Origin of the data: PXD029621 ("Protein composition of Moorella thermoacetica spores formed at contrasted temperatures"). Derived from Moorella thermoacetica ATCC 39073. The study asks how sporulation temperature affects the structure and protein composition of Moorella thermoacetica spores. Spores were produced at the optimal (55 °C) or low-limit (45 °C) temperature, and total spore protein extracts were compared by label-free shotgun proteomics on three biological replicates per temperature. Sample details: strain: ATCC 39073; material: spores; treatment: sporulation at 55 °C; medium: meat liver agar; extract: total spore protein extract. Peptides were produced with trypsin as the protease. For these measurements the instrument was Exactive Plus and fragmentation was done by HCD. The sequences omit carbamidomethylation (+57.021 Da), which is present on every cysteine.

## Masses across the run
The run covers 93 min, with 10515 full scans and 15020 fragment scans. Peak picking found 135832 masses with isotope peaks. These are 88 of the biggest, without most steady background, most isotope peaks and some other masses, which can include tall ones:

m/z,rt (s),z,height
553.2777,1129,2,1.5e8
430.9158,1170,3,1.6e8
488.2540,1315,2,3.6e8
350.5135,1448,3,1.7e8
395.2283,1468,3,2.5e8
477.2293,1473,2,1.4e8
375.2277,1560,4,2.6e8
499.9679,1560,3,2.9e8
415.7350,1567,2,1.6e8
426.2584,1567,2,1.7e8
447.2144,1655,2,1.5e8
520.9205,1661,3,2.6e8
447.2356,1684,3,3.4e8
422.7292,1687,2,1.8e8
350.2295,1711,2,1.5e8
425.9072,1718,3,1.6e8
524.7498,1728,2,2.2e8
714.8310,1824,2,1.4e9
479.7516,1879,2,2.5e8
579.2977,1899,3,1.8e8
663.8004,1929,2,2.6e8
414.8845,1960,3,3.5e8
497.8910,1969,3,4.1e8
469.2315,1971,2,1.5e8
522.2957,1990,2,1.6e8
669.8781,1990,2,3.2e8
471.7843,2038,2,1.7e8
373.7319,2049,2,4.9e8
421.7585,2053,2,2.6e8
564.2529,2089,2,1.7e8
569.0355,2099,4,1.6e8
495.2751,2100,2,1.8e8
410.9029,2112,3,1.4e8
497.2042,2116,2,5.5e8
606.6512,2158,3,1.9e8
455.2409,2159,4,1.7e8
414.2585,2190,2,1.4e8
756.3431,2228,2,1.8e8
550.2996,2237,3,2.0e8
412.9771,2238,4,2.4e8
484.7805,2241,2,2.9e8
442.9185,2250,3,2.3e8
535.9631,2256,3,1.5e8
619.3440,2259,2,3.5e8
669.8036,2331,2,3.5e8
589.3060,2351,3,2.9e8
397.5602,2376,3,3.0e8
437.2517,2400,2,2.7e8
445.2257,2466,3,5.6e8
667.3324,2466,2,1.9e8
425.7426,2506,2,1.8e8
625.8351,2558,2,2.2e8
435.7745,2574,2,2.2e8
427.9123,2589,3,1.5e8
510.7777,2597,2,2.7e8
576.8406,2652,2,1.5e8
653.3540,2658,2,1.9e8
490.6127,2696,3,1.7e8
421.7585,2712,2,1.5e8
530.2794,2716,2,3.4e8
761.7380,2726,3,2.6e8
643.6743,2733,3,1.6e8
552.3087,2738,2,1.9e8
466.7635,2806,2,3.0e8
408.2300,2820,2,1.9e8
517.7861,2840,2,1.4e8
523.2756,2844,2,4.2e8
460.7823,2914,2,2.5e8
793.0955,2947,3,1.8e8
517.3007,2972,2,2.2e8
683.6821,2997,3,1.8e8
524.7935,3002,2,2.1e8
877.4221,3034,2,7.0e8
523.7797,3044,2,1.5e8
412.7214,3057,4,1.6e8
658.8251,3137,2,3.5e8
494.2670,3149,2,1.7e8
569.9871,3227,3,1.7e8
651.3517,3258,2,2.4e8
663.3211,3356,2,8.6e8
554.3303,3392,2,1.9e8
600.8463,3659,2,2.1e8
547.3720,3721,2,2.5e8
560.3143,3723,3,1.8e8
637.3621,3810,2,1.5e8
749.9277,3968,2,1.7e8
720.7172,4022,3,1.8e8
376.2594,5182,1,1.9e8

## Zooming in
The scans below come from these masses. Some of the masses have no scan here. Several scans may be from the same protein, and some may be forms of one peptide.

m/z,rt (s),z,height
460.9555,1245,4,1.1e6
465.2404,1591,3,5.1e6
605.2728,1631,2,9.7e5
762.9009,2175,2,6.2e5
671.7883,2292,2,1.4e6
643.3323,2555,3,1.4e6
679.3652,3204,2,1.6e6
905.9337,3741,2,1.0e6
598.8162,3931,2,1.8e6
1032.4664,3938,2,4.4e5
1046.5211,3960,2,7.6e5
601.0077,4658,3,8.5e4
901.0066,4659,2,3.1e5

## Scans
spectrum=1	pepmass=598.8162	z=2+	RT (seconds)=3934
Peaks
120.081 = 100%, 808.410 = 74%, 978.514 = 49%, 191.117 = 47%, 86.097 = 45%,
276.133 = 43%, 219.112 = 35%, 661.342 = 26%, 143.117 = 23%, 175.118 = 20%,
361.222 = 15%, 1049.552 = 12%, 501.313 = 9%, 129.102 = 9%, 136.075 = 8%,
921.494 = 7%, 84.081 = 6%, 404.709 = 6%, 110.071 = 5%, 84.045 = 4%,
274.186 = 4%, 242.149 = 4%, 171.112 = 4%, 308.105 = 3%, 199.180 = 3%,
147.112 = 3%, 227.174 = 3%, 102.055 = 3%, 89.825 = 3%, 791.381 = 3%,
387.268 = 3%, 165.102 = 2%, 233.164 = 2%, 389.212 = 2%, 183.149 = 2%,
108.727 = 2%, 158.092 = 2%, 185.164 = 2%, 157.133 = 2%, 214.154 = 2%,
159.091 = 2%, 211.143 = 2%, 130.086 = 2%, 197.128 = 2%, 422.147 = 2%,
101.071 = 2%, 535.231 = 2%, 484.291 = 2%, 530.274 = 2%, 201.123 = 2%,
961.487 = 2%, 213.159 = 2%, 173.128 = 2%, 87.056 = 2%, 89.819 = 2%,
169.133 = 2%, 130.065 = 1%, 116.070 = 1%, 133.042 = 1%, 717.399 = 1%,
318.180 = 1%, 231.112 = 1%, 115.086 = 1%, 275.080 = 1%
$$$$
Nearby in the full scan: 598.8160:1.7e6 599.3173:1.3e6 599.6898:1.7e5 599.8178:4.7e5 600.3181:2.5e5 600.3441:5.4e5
Marked peaks:
175.12 y1
274.19 y2
387.27 y3
501.31 y4
661.34 y5
808.41 y6
404.71 y6++
921.49 y7
978.51 y8
1049.55 y9
219.11 b2
276.13 b3
389.21 b4
158.09 y1-NH3
484.29 y4-NH3
791.38 y6-NH3
961.49 y8-NH3
191.12 a2
361.22 a4
143.12 internal GI-CO
171.11 internal GI
185.16 internal LV-CO
213.16 internal LV
242.15 internal AGI
275.08 internal CN
308.11 internal FC
318.18 internal GIF
422.15 internal FCN
535.23 internal IFCN
86.10 imm L/I
87.06 imm N
120.08 imm F
133.04 imm C(cam)
Assignment: FAGIFCNLVR [firm, 99%]
From: Aldehyde ferredoxin oxidoreductase (Moth_0154, Q2RM47)

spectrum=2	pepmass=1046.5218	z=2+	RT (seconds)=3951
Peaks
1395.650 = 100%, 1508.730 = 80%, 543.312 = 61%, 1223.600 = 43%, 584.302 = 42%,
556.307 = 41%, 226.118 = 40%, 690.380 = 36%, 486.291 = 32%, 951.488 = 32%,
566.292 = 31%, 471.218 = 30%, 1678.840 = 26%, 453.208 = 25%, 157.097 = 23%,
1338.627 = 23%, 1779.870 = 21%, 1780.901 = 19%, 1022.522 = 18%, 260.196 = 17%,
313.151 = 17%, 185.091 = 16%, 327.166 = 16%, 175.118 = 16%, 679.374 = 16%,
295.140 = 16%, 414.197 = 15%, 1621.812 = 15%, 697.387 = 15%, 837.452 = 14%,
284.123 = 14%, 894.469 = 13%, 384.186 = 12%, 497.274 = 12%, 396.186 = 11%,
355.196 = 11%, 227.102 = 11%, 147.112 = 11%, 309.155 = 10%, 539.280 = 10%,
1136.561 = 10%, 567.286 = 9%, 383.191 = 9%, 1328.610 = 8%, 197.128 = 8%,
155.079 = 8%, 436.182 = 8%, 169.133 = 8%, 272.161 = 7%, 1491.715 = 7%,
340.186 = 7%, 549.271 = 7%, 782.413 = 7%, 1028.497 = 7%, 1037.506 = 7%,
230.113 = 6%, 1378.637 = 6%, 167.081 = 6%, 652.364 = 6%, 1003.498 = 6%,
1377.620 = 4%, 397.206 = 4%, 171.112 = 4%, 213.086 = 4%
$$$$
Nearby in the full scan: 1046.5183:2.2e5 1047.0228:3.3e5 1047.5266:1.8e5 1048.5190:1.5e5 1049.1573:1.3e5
Marked peaks:
147.11 y1
260.20 y2
486.29 y4
543.31 y5
690.38 y6
837.45 y7
894.47 y8
951.49 y9
1022.52 y10
1136.56 y11
1223.60 y12
1338.63 y13
1395.65 y14
1508.73 y15
1621.81 y16
1678.84 y17
1779.87 y18
185.09 b2
313.15 b3
414.20 b4
471.22 b5
584.30 b6
697.39 b7
1491.72 y15-NH3
167.08 b2-H2O
295.14 b3-H2O
396.19 b4-H2O
453.21 b5-H2O
566.29 b6-H2O
679.37 b7-H2O
157.10 a2
556.31 a6
1037.51 precursor-H2O++
155.08 internal GP
171.11 internal GI
226.12 internal PQ
227.10 internal PE
230.11 internal QT
272.16 internal TGI
284.12 internal GPE
309.16 internal PQT-H2O
327.17 internal PQT
340.19 internal PEL
384.19 internal PQTG
397.21 internal GPEL
497.27 internal PQTGI
Assignment: SPQTGILGDSNAGGFFGPELK [firm, 99%]
From: Aldehyde ferredoxin oxidoreductase (Moth_0154, Q2RM47)

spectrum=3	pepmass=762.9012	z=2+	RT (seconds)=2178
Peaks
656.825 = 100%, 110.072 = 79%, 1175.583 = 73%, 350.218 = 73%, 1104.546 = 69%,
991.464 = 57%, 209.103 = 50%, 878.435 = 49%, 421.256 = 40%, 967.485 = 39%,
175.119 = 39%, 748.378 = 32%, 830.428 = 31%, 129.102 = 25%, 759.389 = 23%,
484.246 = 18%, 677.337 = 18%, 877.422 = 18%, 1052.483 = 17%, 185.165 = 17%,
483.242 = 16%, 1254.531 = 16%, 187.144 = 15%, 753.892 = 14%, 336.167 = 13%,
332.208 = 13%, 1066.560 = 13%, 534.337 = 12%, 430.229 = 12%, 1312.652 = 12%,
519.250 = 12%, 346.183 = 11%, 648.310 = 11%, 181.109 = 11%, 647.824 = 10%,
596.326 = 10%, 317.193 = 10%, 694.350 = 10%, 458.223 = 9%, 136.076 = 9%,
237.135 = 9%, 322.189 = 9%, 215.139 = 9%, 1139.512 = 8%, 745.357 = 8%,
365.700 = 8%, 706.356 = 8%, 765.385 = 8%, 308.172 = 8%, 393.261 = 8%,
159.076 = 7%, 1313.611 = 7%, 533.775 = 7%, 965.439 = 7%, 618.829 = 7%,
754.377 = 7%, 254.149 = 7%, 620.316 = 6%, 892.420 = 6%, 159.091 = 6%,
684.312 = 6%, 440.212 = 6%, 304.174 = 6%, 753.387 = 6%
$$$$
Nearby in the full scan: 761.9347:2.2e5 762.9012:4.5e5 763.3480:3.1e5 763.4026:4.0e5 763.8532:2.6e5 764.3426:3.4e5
Marked peaks:
175.12 y1
620.32 y5
677.34 y6
748.38 y7
877.42 y8
991.46 y9
1104.55 y10
1175.58 y11
1312.65 y12
656.83 y12++
706.36 y13++
350.22 b3
421.26 b4
534.34 b5
647.82 y12-H2O++
648.31 y12-NH3++
332.21 b3-H2O
185.17 a2
393.26 a4
753.89 precursor-H2O++
181.11 internal HA-CO
209.10 internal HA
237.14 internal VH
308.17 internal VHA
322.19 internal HAL
110.07 imm H
Assignment: LVHALNEAGCLATR [firm, 99%]
From: Aldehyde ferredoxin oxidoreductase (Moth_0154, Q2RM47)

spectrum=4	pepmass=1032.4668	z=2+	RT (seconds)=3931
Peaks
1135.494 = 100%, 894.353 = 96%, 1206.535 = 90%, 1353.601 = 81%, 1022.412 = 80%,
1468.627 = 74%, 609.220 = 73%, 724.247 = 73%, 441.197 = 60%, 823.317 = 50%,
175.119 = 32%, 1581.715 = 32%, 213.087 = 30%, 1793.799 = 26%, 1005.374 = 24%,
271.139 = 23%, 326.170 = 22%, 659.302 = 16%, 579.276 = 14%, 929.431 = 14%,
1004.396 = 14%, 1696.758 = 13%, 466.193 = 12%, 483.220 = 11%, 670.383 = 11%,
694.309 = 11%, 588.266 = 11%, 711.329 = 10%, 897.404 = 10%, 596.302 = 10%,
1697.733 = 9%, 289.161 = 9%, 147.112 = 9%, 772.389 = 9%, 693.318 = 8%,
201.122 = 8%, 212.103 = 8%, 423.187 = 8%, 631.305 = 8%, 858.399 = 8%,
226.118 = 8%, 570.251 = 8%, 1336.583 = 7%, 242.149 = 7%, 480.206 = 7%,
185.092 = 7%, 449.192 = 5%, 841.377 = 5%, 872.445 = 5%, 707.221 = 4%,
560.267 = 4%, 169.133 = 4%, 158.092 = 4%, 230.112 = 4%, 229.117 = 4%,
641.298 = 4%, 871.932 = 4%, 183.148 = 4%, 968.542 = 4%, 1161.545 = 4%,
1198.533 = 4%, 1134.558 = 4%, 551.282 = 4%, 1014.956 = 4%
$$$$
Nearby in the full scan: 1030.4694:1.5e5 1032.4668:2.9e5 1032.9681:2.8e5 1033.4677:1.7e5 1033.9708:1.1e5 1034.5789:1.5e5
Marked peaks:
175.12 y1
289.16 y2
449.19 y3
609.22 y4
724.25 y5
823.32 y6
894.35 y7
1022.41 y8
1135.49 y9
1206.54 y10
1353.60 y11
1468.63 y12
1581.72 y13
1793.80 y15
897.40 y15++
271.14 b3
483.22 b5
596.30 b6
711.33 b7
858.40 b8
929.43 b9
158.09 y1-NH3
707.22 y5-NH3
1004.40 y8-H2O
1336.58 y11-NH3
466.19 b5-NH3
579.28 b6-NH3
693.32 b7-H2O
694.31 b7-NH3
841.38 b8-NH3
185.09 internal PD-CO
201.12 internal DL-CO
212.10 internal NP
213.09 internal PD
229.12 internal DL
242.15 internal LQ
326.17 internal PDL
441.20 internal PDLD
588.27 internal PDLDF
659.30 internal PDLDFA
Assignment: VGNPDLDFALQAVDCCNR [firm, 99%]
From: Aldehyde ferredoxin oxidoreductase (Moth_0154, Q2RM47)

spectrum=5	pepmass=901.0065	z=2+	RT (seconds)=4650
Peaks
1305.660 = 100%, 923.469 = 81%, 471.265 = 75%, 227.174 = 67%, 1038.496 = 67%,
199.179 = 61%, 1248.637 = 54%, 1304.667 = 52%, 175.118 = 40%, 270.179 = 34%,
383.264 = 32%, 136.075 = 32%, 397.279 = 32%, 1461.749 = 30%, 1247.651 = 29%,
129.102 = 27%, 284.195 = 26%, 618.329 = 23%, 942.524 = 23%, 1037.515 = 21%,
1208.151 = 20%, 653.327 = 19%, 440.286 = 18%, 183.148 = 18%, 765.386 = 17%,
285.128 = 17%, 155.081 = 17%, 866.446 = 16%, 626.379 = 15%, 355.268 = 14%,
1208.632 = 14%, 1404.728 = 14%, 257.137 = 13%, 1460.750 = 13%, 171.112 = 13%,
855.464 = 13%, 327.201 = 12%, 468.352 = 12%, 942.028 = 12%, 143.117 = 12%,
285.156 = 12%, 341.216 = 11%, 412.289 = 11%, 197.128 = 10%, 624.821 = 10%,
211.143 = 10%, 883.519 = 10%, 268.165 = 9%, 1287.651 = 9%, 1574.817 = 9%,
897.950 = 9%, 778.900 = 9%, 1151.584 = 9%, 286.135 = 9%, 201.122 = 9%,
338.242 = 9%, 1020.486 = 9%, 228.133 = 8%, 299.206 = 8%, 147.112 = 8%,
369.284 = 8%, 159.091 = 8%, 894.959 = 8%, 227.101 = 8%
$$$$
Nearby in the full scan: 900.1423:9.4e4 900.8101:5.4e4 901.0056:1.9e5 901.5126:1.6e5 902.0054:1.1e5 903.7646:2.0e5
Marked peaks:
175.12 y1
471.27 y5
618.33 y6
866.45 y8
923.47 y9
1038.50 y10
1151.58 y11
1248.64 y12
624.82 y12++
1305.66 y13
653.33 y13++
1404.73 y14
1461.75 y15
1574.82 y16
227.17 b2
397.28 b4
1020.49 y10-H2O
1287.65 y13-H2O
778.90 y16-H2O++
199.18 a2
369.28 a4
143.12 internal IG-CO
155.08 internal GP
171.11 internal IG
183.15 internal PL-CO
211.14 internal PL
268.17 internal GPL
270.18 internal IGV
284.20 internal IIG
327.20 internal IGVG
383.26 internal IIGV
Assignment: LIIGVGPLN[Deamidated]GTFFPGAAR [firm, 98%]
From: Aldehyde ferredoxin oxidoreductase (Moth_0154, Q2RM47)

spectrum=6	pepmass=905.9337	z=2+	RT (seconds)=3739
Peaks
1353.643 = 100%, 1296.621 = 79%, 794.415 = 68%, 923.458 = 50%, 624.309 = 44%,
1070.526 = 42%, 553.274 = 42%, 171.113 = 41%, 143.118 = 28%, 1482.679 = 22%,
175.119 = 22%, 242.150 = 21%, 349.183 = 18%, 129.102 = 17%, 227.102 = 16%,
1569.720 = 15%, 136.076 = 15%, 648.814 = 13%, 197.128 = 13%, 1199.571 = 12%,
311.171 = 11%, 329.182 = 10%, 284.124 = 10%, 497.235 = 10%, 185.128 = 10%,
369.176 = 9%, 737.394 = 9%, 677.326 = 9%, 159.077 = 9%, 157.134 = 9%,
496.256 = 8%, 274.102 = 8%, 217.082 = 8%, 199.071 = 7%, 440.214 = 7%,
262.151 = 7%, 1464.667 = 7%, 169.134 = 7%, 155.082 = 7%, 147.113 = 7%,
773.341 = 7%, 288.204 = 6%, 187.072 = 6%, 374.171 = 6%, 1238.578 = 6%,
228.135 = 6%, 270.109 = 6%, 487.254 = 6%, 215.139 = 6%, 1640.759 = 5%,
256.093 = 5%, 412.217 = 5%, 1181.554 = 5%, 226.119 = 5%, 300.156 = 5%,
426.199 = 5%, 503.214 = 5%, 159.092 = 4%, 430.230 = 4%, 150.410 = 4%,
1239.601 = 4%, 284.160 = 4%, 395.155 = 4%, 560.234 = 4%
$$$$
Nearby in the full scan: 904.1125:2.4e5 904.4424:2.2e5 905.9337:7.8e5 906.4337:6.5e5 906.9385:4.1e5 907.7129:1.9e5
Marked peaks:
175.12 y1
262.15 y2
349.18 y3
496.26 y4
553.27 y5
624.31 y6
737.39 y7
794.42 y8
923.46 y9
1070.53 y10
1199.57 y11
1296.62 y12
648.81 y12++
1353.64 y13
677.33 y13++
1482.68 y14
1569.72 y15
1640.76 y16
171.11 b2
242.15 b3
329.18 b4
1181.55 y11-H2O
1464.67 y14-H2O
311.17 b4-H2O
440.21 b5-H2O
497.24 b6-H2O
143.12 a2
155.08 internal GP
157.13 internal LA-CO
159.08 internal AS
185.13 internal LA
187.07 internal EG
199.07 internal SE-H2O
217.08 internal SE
227.10 internal PE
256.09 internal SEG-H2O
274.10 internal SEG
284.12 internal EGP
300.16 internal EGL
374.17 internal PEF
503.21 internal PEFE
560.23 internal PEFEG
Assignment: GLASEGPEFEGLAGFSSR [firm, 99%]
From: Aldehyde ferredoxin oxidoreductase (Moth_0154, Q2RM47)

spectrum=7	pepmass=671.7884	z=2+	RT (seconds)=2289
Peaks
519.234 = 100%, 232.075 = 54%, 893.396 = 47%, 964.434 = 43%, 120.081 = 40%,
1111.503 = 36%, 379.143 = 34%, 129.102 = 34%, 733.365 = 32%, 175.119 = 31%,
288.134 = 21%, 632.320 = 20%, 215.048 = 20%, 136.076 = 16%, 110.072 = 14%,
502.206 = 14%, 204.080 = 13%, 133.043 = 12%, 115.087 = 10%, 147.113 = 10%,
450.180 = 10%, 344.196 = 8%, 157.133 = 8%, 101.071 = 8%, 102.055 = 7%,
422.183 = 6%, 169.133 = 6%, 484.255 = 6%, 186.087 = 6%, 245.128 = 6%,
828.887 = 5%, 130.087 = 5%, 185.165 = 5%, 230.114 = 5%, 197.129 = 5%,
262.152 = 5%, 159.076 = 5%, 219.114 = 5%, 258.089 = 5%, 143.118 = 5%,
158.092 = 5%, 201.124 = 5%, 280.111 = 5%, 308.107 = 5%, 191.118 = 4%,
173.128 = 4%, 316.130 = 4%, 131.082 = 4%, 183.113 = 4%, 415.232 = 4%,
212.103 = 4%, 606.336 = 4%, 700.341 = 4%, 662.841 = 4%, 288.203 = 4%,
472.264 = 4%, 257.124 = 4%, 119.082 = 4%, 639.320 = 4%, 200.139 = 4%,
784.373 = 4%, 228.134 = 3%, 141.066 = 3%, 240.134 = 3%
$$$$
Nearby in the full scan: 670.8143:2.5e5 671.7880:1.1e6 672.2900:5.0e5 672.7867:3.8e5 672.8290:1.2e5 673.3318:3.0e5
Marked peaks:
175.12 y1
262.15 y2
422.18 y3
519.23 y4
632.32 y5
733.37 y6
893.40 y7
964.43 y8
1111.50 y9
232.08 b2
379.14 b3
450.18 b4
158.09 y1-NH3
502.21 y4-NH3
204.08 a2
191.12 internal FA-CO
219.11 internal FA
258.09 internal PC
280.11 internal CF-CO
308.11 internal CF
120.08 imm F
133.04 imm C(cam)
Assignment: ACFACTIPCSR [firm, 99%]
From: Aldehyde ferredoxin oxidoreductase (Moth_0154, Q2RM47)

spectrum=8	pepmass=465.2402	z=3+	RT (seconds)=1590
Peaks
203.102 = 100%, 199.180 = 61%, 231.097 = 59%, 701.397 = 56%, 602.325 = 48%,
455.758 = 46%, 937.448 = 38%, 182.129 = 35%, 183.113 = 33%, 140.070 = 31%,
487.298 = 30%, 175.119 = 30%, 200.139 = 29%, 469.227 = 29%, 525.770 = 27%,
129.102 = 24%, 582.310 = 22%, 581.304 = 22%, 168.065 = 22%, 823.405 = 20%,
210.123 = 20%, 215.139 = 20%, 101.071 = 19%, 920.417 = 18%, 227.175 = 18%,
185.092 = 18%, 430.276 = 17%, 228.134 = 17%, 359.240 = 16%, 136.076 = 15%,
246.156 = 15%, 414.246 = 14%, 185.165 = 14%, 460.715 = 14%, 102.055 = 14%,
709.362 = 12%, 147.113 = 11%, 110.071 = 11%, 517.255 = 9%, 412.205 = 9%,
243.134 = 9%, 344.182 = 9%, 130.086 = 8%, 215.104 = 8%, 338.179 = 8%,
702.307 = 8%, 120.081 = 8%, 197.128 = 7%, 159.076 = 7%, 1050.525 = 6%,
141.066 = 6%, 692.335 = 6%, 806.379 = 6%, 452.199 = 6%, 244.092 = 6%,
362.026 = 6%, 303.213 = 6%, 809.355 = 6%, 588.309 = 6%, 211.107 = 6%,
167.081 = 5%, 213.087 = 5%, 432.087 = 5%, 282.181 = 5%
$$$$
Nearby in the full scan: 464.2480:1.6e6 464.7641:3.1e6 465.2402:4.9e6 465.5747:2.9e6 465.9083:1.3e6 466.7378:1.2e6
Marked peaks:
147.11 y1
303.21 y2
581.30 y4
709.36 y5
823.41 y6
412.21 y6++
937.45 y7
469.23 y7++
1050.53 y8
525.77 y8++
582.31 y9++
231.10 b2
344.18 b3
129.10 y1-H2O
130.09 y1-NH3
692.34 y5-NH3
806.38 y6-NH3
920.42 y7-NH3
460.72 y7-NH3++
517.26 y8-NH3++
213.09 b2-H2O
203.10 a2
101.07 imm Q
102.06 imm E
136.08 imm Y
Assignment: TELLNNQDYRK [firm, 99%]
From: Hemerythrin HHE cation binding domain protein (Moth_1931, Q2RH59)

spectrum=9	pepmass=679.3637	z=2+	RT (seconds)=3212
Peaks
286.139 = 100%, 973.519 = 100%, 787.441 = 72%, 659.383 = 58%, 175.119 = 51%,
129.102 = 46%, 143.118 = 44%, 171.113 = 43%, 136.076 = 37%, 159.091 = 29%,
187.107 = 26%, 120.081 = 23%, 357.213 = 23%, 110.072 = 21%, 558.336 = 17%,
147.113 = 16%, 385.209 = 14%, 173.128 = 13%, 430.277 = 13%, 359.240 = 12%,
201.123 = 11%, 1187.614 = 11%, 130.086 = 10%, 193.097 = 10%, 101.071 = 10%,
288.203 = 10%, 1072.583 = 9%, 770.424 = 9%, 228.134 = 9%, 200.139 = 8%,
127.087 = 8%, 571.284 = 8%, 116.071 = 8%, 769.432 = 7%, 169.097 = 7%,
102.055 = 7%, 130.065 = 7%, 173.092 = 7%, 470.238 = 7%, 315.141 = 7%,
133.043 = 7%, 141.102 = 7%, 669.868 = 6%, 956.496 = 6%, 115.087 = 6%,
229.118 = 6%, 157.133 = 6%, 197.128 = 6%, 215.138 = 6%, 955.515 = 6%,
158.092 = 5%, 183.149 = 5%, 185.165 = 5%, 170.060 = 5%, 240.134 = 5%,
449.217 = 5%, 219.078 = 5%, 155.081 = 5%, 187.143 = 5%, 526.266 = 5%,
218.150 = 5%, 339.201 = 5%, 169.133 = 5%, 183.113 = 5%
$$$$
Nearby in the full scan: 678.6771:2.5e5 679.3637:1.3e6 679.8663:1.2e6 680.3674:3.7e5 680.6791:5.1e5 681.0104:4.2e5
Marked peaks:
175.12 y1
288.20 y2
359.24 y3
430.28 y4
558.34 y5
659.38 y6
787.44 y7
973.52 y8
1072.58 y9
1187.61 y10
171.11 b2
286.14 b3
385.21 b4
571.28 b5
158.09 y1-NH3
769.43 y7-H2O
955.52 y8-H2O
956.50 y8-NH3
143.12 a2
357.21 a4
201.12 internal LD-CO
229.12 internal LD
101.07 imm Q
159.09 imm W
Assignment: GLDVWQTQAAIR [firm, 99%]
From: Aldehyde ferredoxin oxidoreductase (Moth_0154, Q2RM47)

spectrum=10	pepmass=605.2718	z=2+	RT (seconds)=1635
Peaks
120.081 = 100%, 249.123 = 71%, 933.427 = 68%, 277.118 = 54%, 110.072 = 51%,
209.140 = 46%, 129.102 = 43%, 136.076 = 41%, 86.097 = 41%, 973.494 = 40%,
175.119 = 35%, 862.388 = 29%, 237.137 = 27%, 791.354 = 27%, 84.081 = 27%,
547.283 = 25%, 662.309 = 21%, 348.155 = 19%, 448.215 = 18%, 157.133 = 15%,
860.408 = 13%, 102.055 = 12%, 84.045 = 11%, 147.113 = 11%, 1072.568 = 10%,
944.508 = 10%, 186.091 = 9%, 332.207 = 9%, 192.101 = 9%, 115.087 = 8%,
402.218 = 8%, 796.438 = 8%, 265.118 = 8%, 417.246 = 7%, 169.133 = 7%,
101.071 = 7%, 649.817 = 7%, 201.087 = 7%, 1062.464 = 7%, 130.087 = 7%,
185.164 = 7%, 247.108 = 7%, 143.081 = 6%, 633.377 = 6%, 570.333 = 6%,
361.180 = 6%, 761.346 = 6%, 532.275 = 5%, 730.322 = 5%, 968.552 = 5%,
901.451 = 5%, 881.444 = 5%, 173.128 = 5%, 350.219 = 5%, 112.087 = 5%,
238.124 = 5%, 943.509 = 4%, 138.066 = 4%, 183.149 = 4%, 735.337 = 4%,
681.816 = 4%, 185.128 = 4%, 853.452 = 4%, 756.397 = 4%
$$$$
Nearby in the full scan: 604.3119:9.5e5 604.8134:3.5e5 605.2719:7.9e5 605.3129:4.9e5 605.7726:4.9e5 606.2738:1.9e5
Marked peaks:
175.12 y1
361.18 y3
448.22 y4
547.28 y5
662.31 y6
791.35 y7
862.39 y8
933.43 y9
1062.46 y10
277.12 b2
348.16 b3
249.12 a2
115.09 internal AA-CO
143.08 internal AA
201.09 internal EA
84.05 imm E-H2O
102.06 imm E
112.09 imm R-NH3
120.08 imm F
Assignment: FEAAEDVSGER [firm, 99%]
From: Aldehyde ferredoxin oxidoreductase (Moth_0154, Q2RM47)
Probable second peptide in the scan: HVIVNDDLER/2 at m/z 605.31, with b3 350.22, y3 417.25, y4 532.28, y6 761.35, y7 860.41, y8 973.49, y9 1072.57

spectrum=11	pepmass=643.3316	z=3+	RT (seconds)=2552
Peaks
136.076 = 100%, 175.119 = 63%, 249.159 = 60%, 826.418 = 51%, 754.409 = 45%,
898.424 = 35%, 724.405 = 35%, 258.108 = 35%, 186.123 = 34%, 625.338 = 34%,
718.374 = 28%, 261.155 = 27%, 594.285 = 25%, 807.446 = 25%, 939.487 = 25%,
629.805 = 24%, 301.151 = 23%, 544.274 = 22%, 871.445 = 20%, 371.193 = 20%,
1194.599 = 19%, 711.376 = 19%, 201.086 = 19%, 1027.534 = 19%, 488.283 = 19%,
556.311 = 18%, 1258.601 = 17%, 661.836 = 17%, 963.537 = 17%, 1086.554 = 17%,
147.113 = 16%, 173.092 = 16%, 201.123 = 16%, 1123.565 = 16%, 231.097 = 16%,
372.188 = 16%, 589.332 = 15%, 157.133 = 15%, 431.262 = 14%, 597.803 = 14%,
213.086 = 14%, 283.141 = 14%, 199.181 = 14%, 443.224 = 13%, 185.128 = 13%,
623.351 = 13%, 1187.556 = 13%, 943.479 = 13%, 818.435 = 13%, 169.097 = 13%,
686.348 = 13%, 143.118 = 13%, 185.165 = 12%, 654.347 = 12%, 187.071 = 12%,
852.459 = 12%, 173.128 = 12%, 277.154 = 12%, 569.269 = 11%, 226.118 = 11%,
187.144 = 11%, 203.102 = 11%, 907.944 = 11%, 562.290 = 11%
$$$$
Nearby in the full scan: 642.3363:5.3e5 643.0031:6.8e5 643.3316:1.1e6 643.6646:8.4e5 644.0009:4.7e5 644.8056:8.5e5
Marked peaks:
147.11 y1
261.16 y2
544.27 y5
754.41 y7
661.84 y12++
711.38 y13++
826.42 y15++
907.94 y16++
277.15 b2
372.19 y3-H2O
249.16 a2
569.27 internal PREAD
136.08 imm Y
Assignment: LYTEVPREADPLGPENK [good, 95%]
From: Aldehyde ferredoxin oxidoreductase (Moth_0154, Q2RM47)
Probable second peptide in the scan: GKDAAIIACGVM[Oxidation]VHEALR/3 at m/z 643.00, with y1 175.12, b2 186.12, b3 301.15, b5 443.22, y4 488.28, b6 556.31, y5 625.34, y6 724.41, y7 871.45, y9 1027.53, y11 1258.60

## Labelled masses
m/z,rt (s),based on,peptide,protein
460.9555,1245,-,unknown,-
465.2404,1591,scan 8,TELLNNQDYRK,Hemerythrin HHE cation binding domain protein (Q2RH59)
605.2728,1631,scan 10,FEAAEDVSGER,Aldehyde ferredoxin oxidoreductase (Q2RM47)
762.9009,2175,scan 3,LVHALNEAGCLATR,Aldehyde ferredoxin oxidoreductase (Q2RM47)
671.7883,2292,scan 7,ACFACTIPCSR,Aldehyde ferredoxin oxidoreductase (Q2RM47)
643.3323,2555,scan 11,LYTEVPREADPLGPENK,Aldehyde ferredoxin oxidoreductase (Q2RM47)
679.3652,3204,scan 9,GLDVWQTQAAIR,Aldehyde ferredoxin oxidoreductase (Q2RM47)
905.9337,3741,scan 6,GLASEGPEFEGLAGFSSR,Aldehyde ferredoxin oxidoreductase (Q2RM47)
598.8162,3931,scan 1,FAGIFCNLVR,Aldehyde ferredoxin oxidoreductase (Q2RM47)
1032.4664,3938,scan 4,VGNPDLDFALQAVDCCNR,Aldehyde ferredoxin oxidoreductase (Q2RM47)
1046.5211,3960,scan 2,SPQTGILGDSNAGGFFGPELK,Aldehyde ferredoxin oxidoreductase (Q2RM47)
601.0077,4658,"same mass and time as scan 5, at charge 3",LIIGVGPLN[Deamidated]GTFFPGAAR,Aldehyde ferredoxin oxidoreductase (Q2RM47)
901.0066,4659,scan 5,LIIGVGPLN[Deamidated]GTFFPGAAR,Aldehyde ferredoxin oxidoreductase (Q2RM47)

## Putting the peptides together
- Scans 1, 2, 3, 4, 5, 6, 7, 9, 10 and 11: 10 peptides of Aldehyde ferredoxin oxidoreductase (Moth_0154, Q2RM47). These scans cover residues 42-76, 83-103, 139-150, 173-182, 245-258, 265-275, 286-296 and 307-342 of its 631 residues.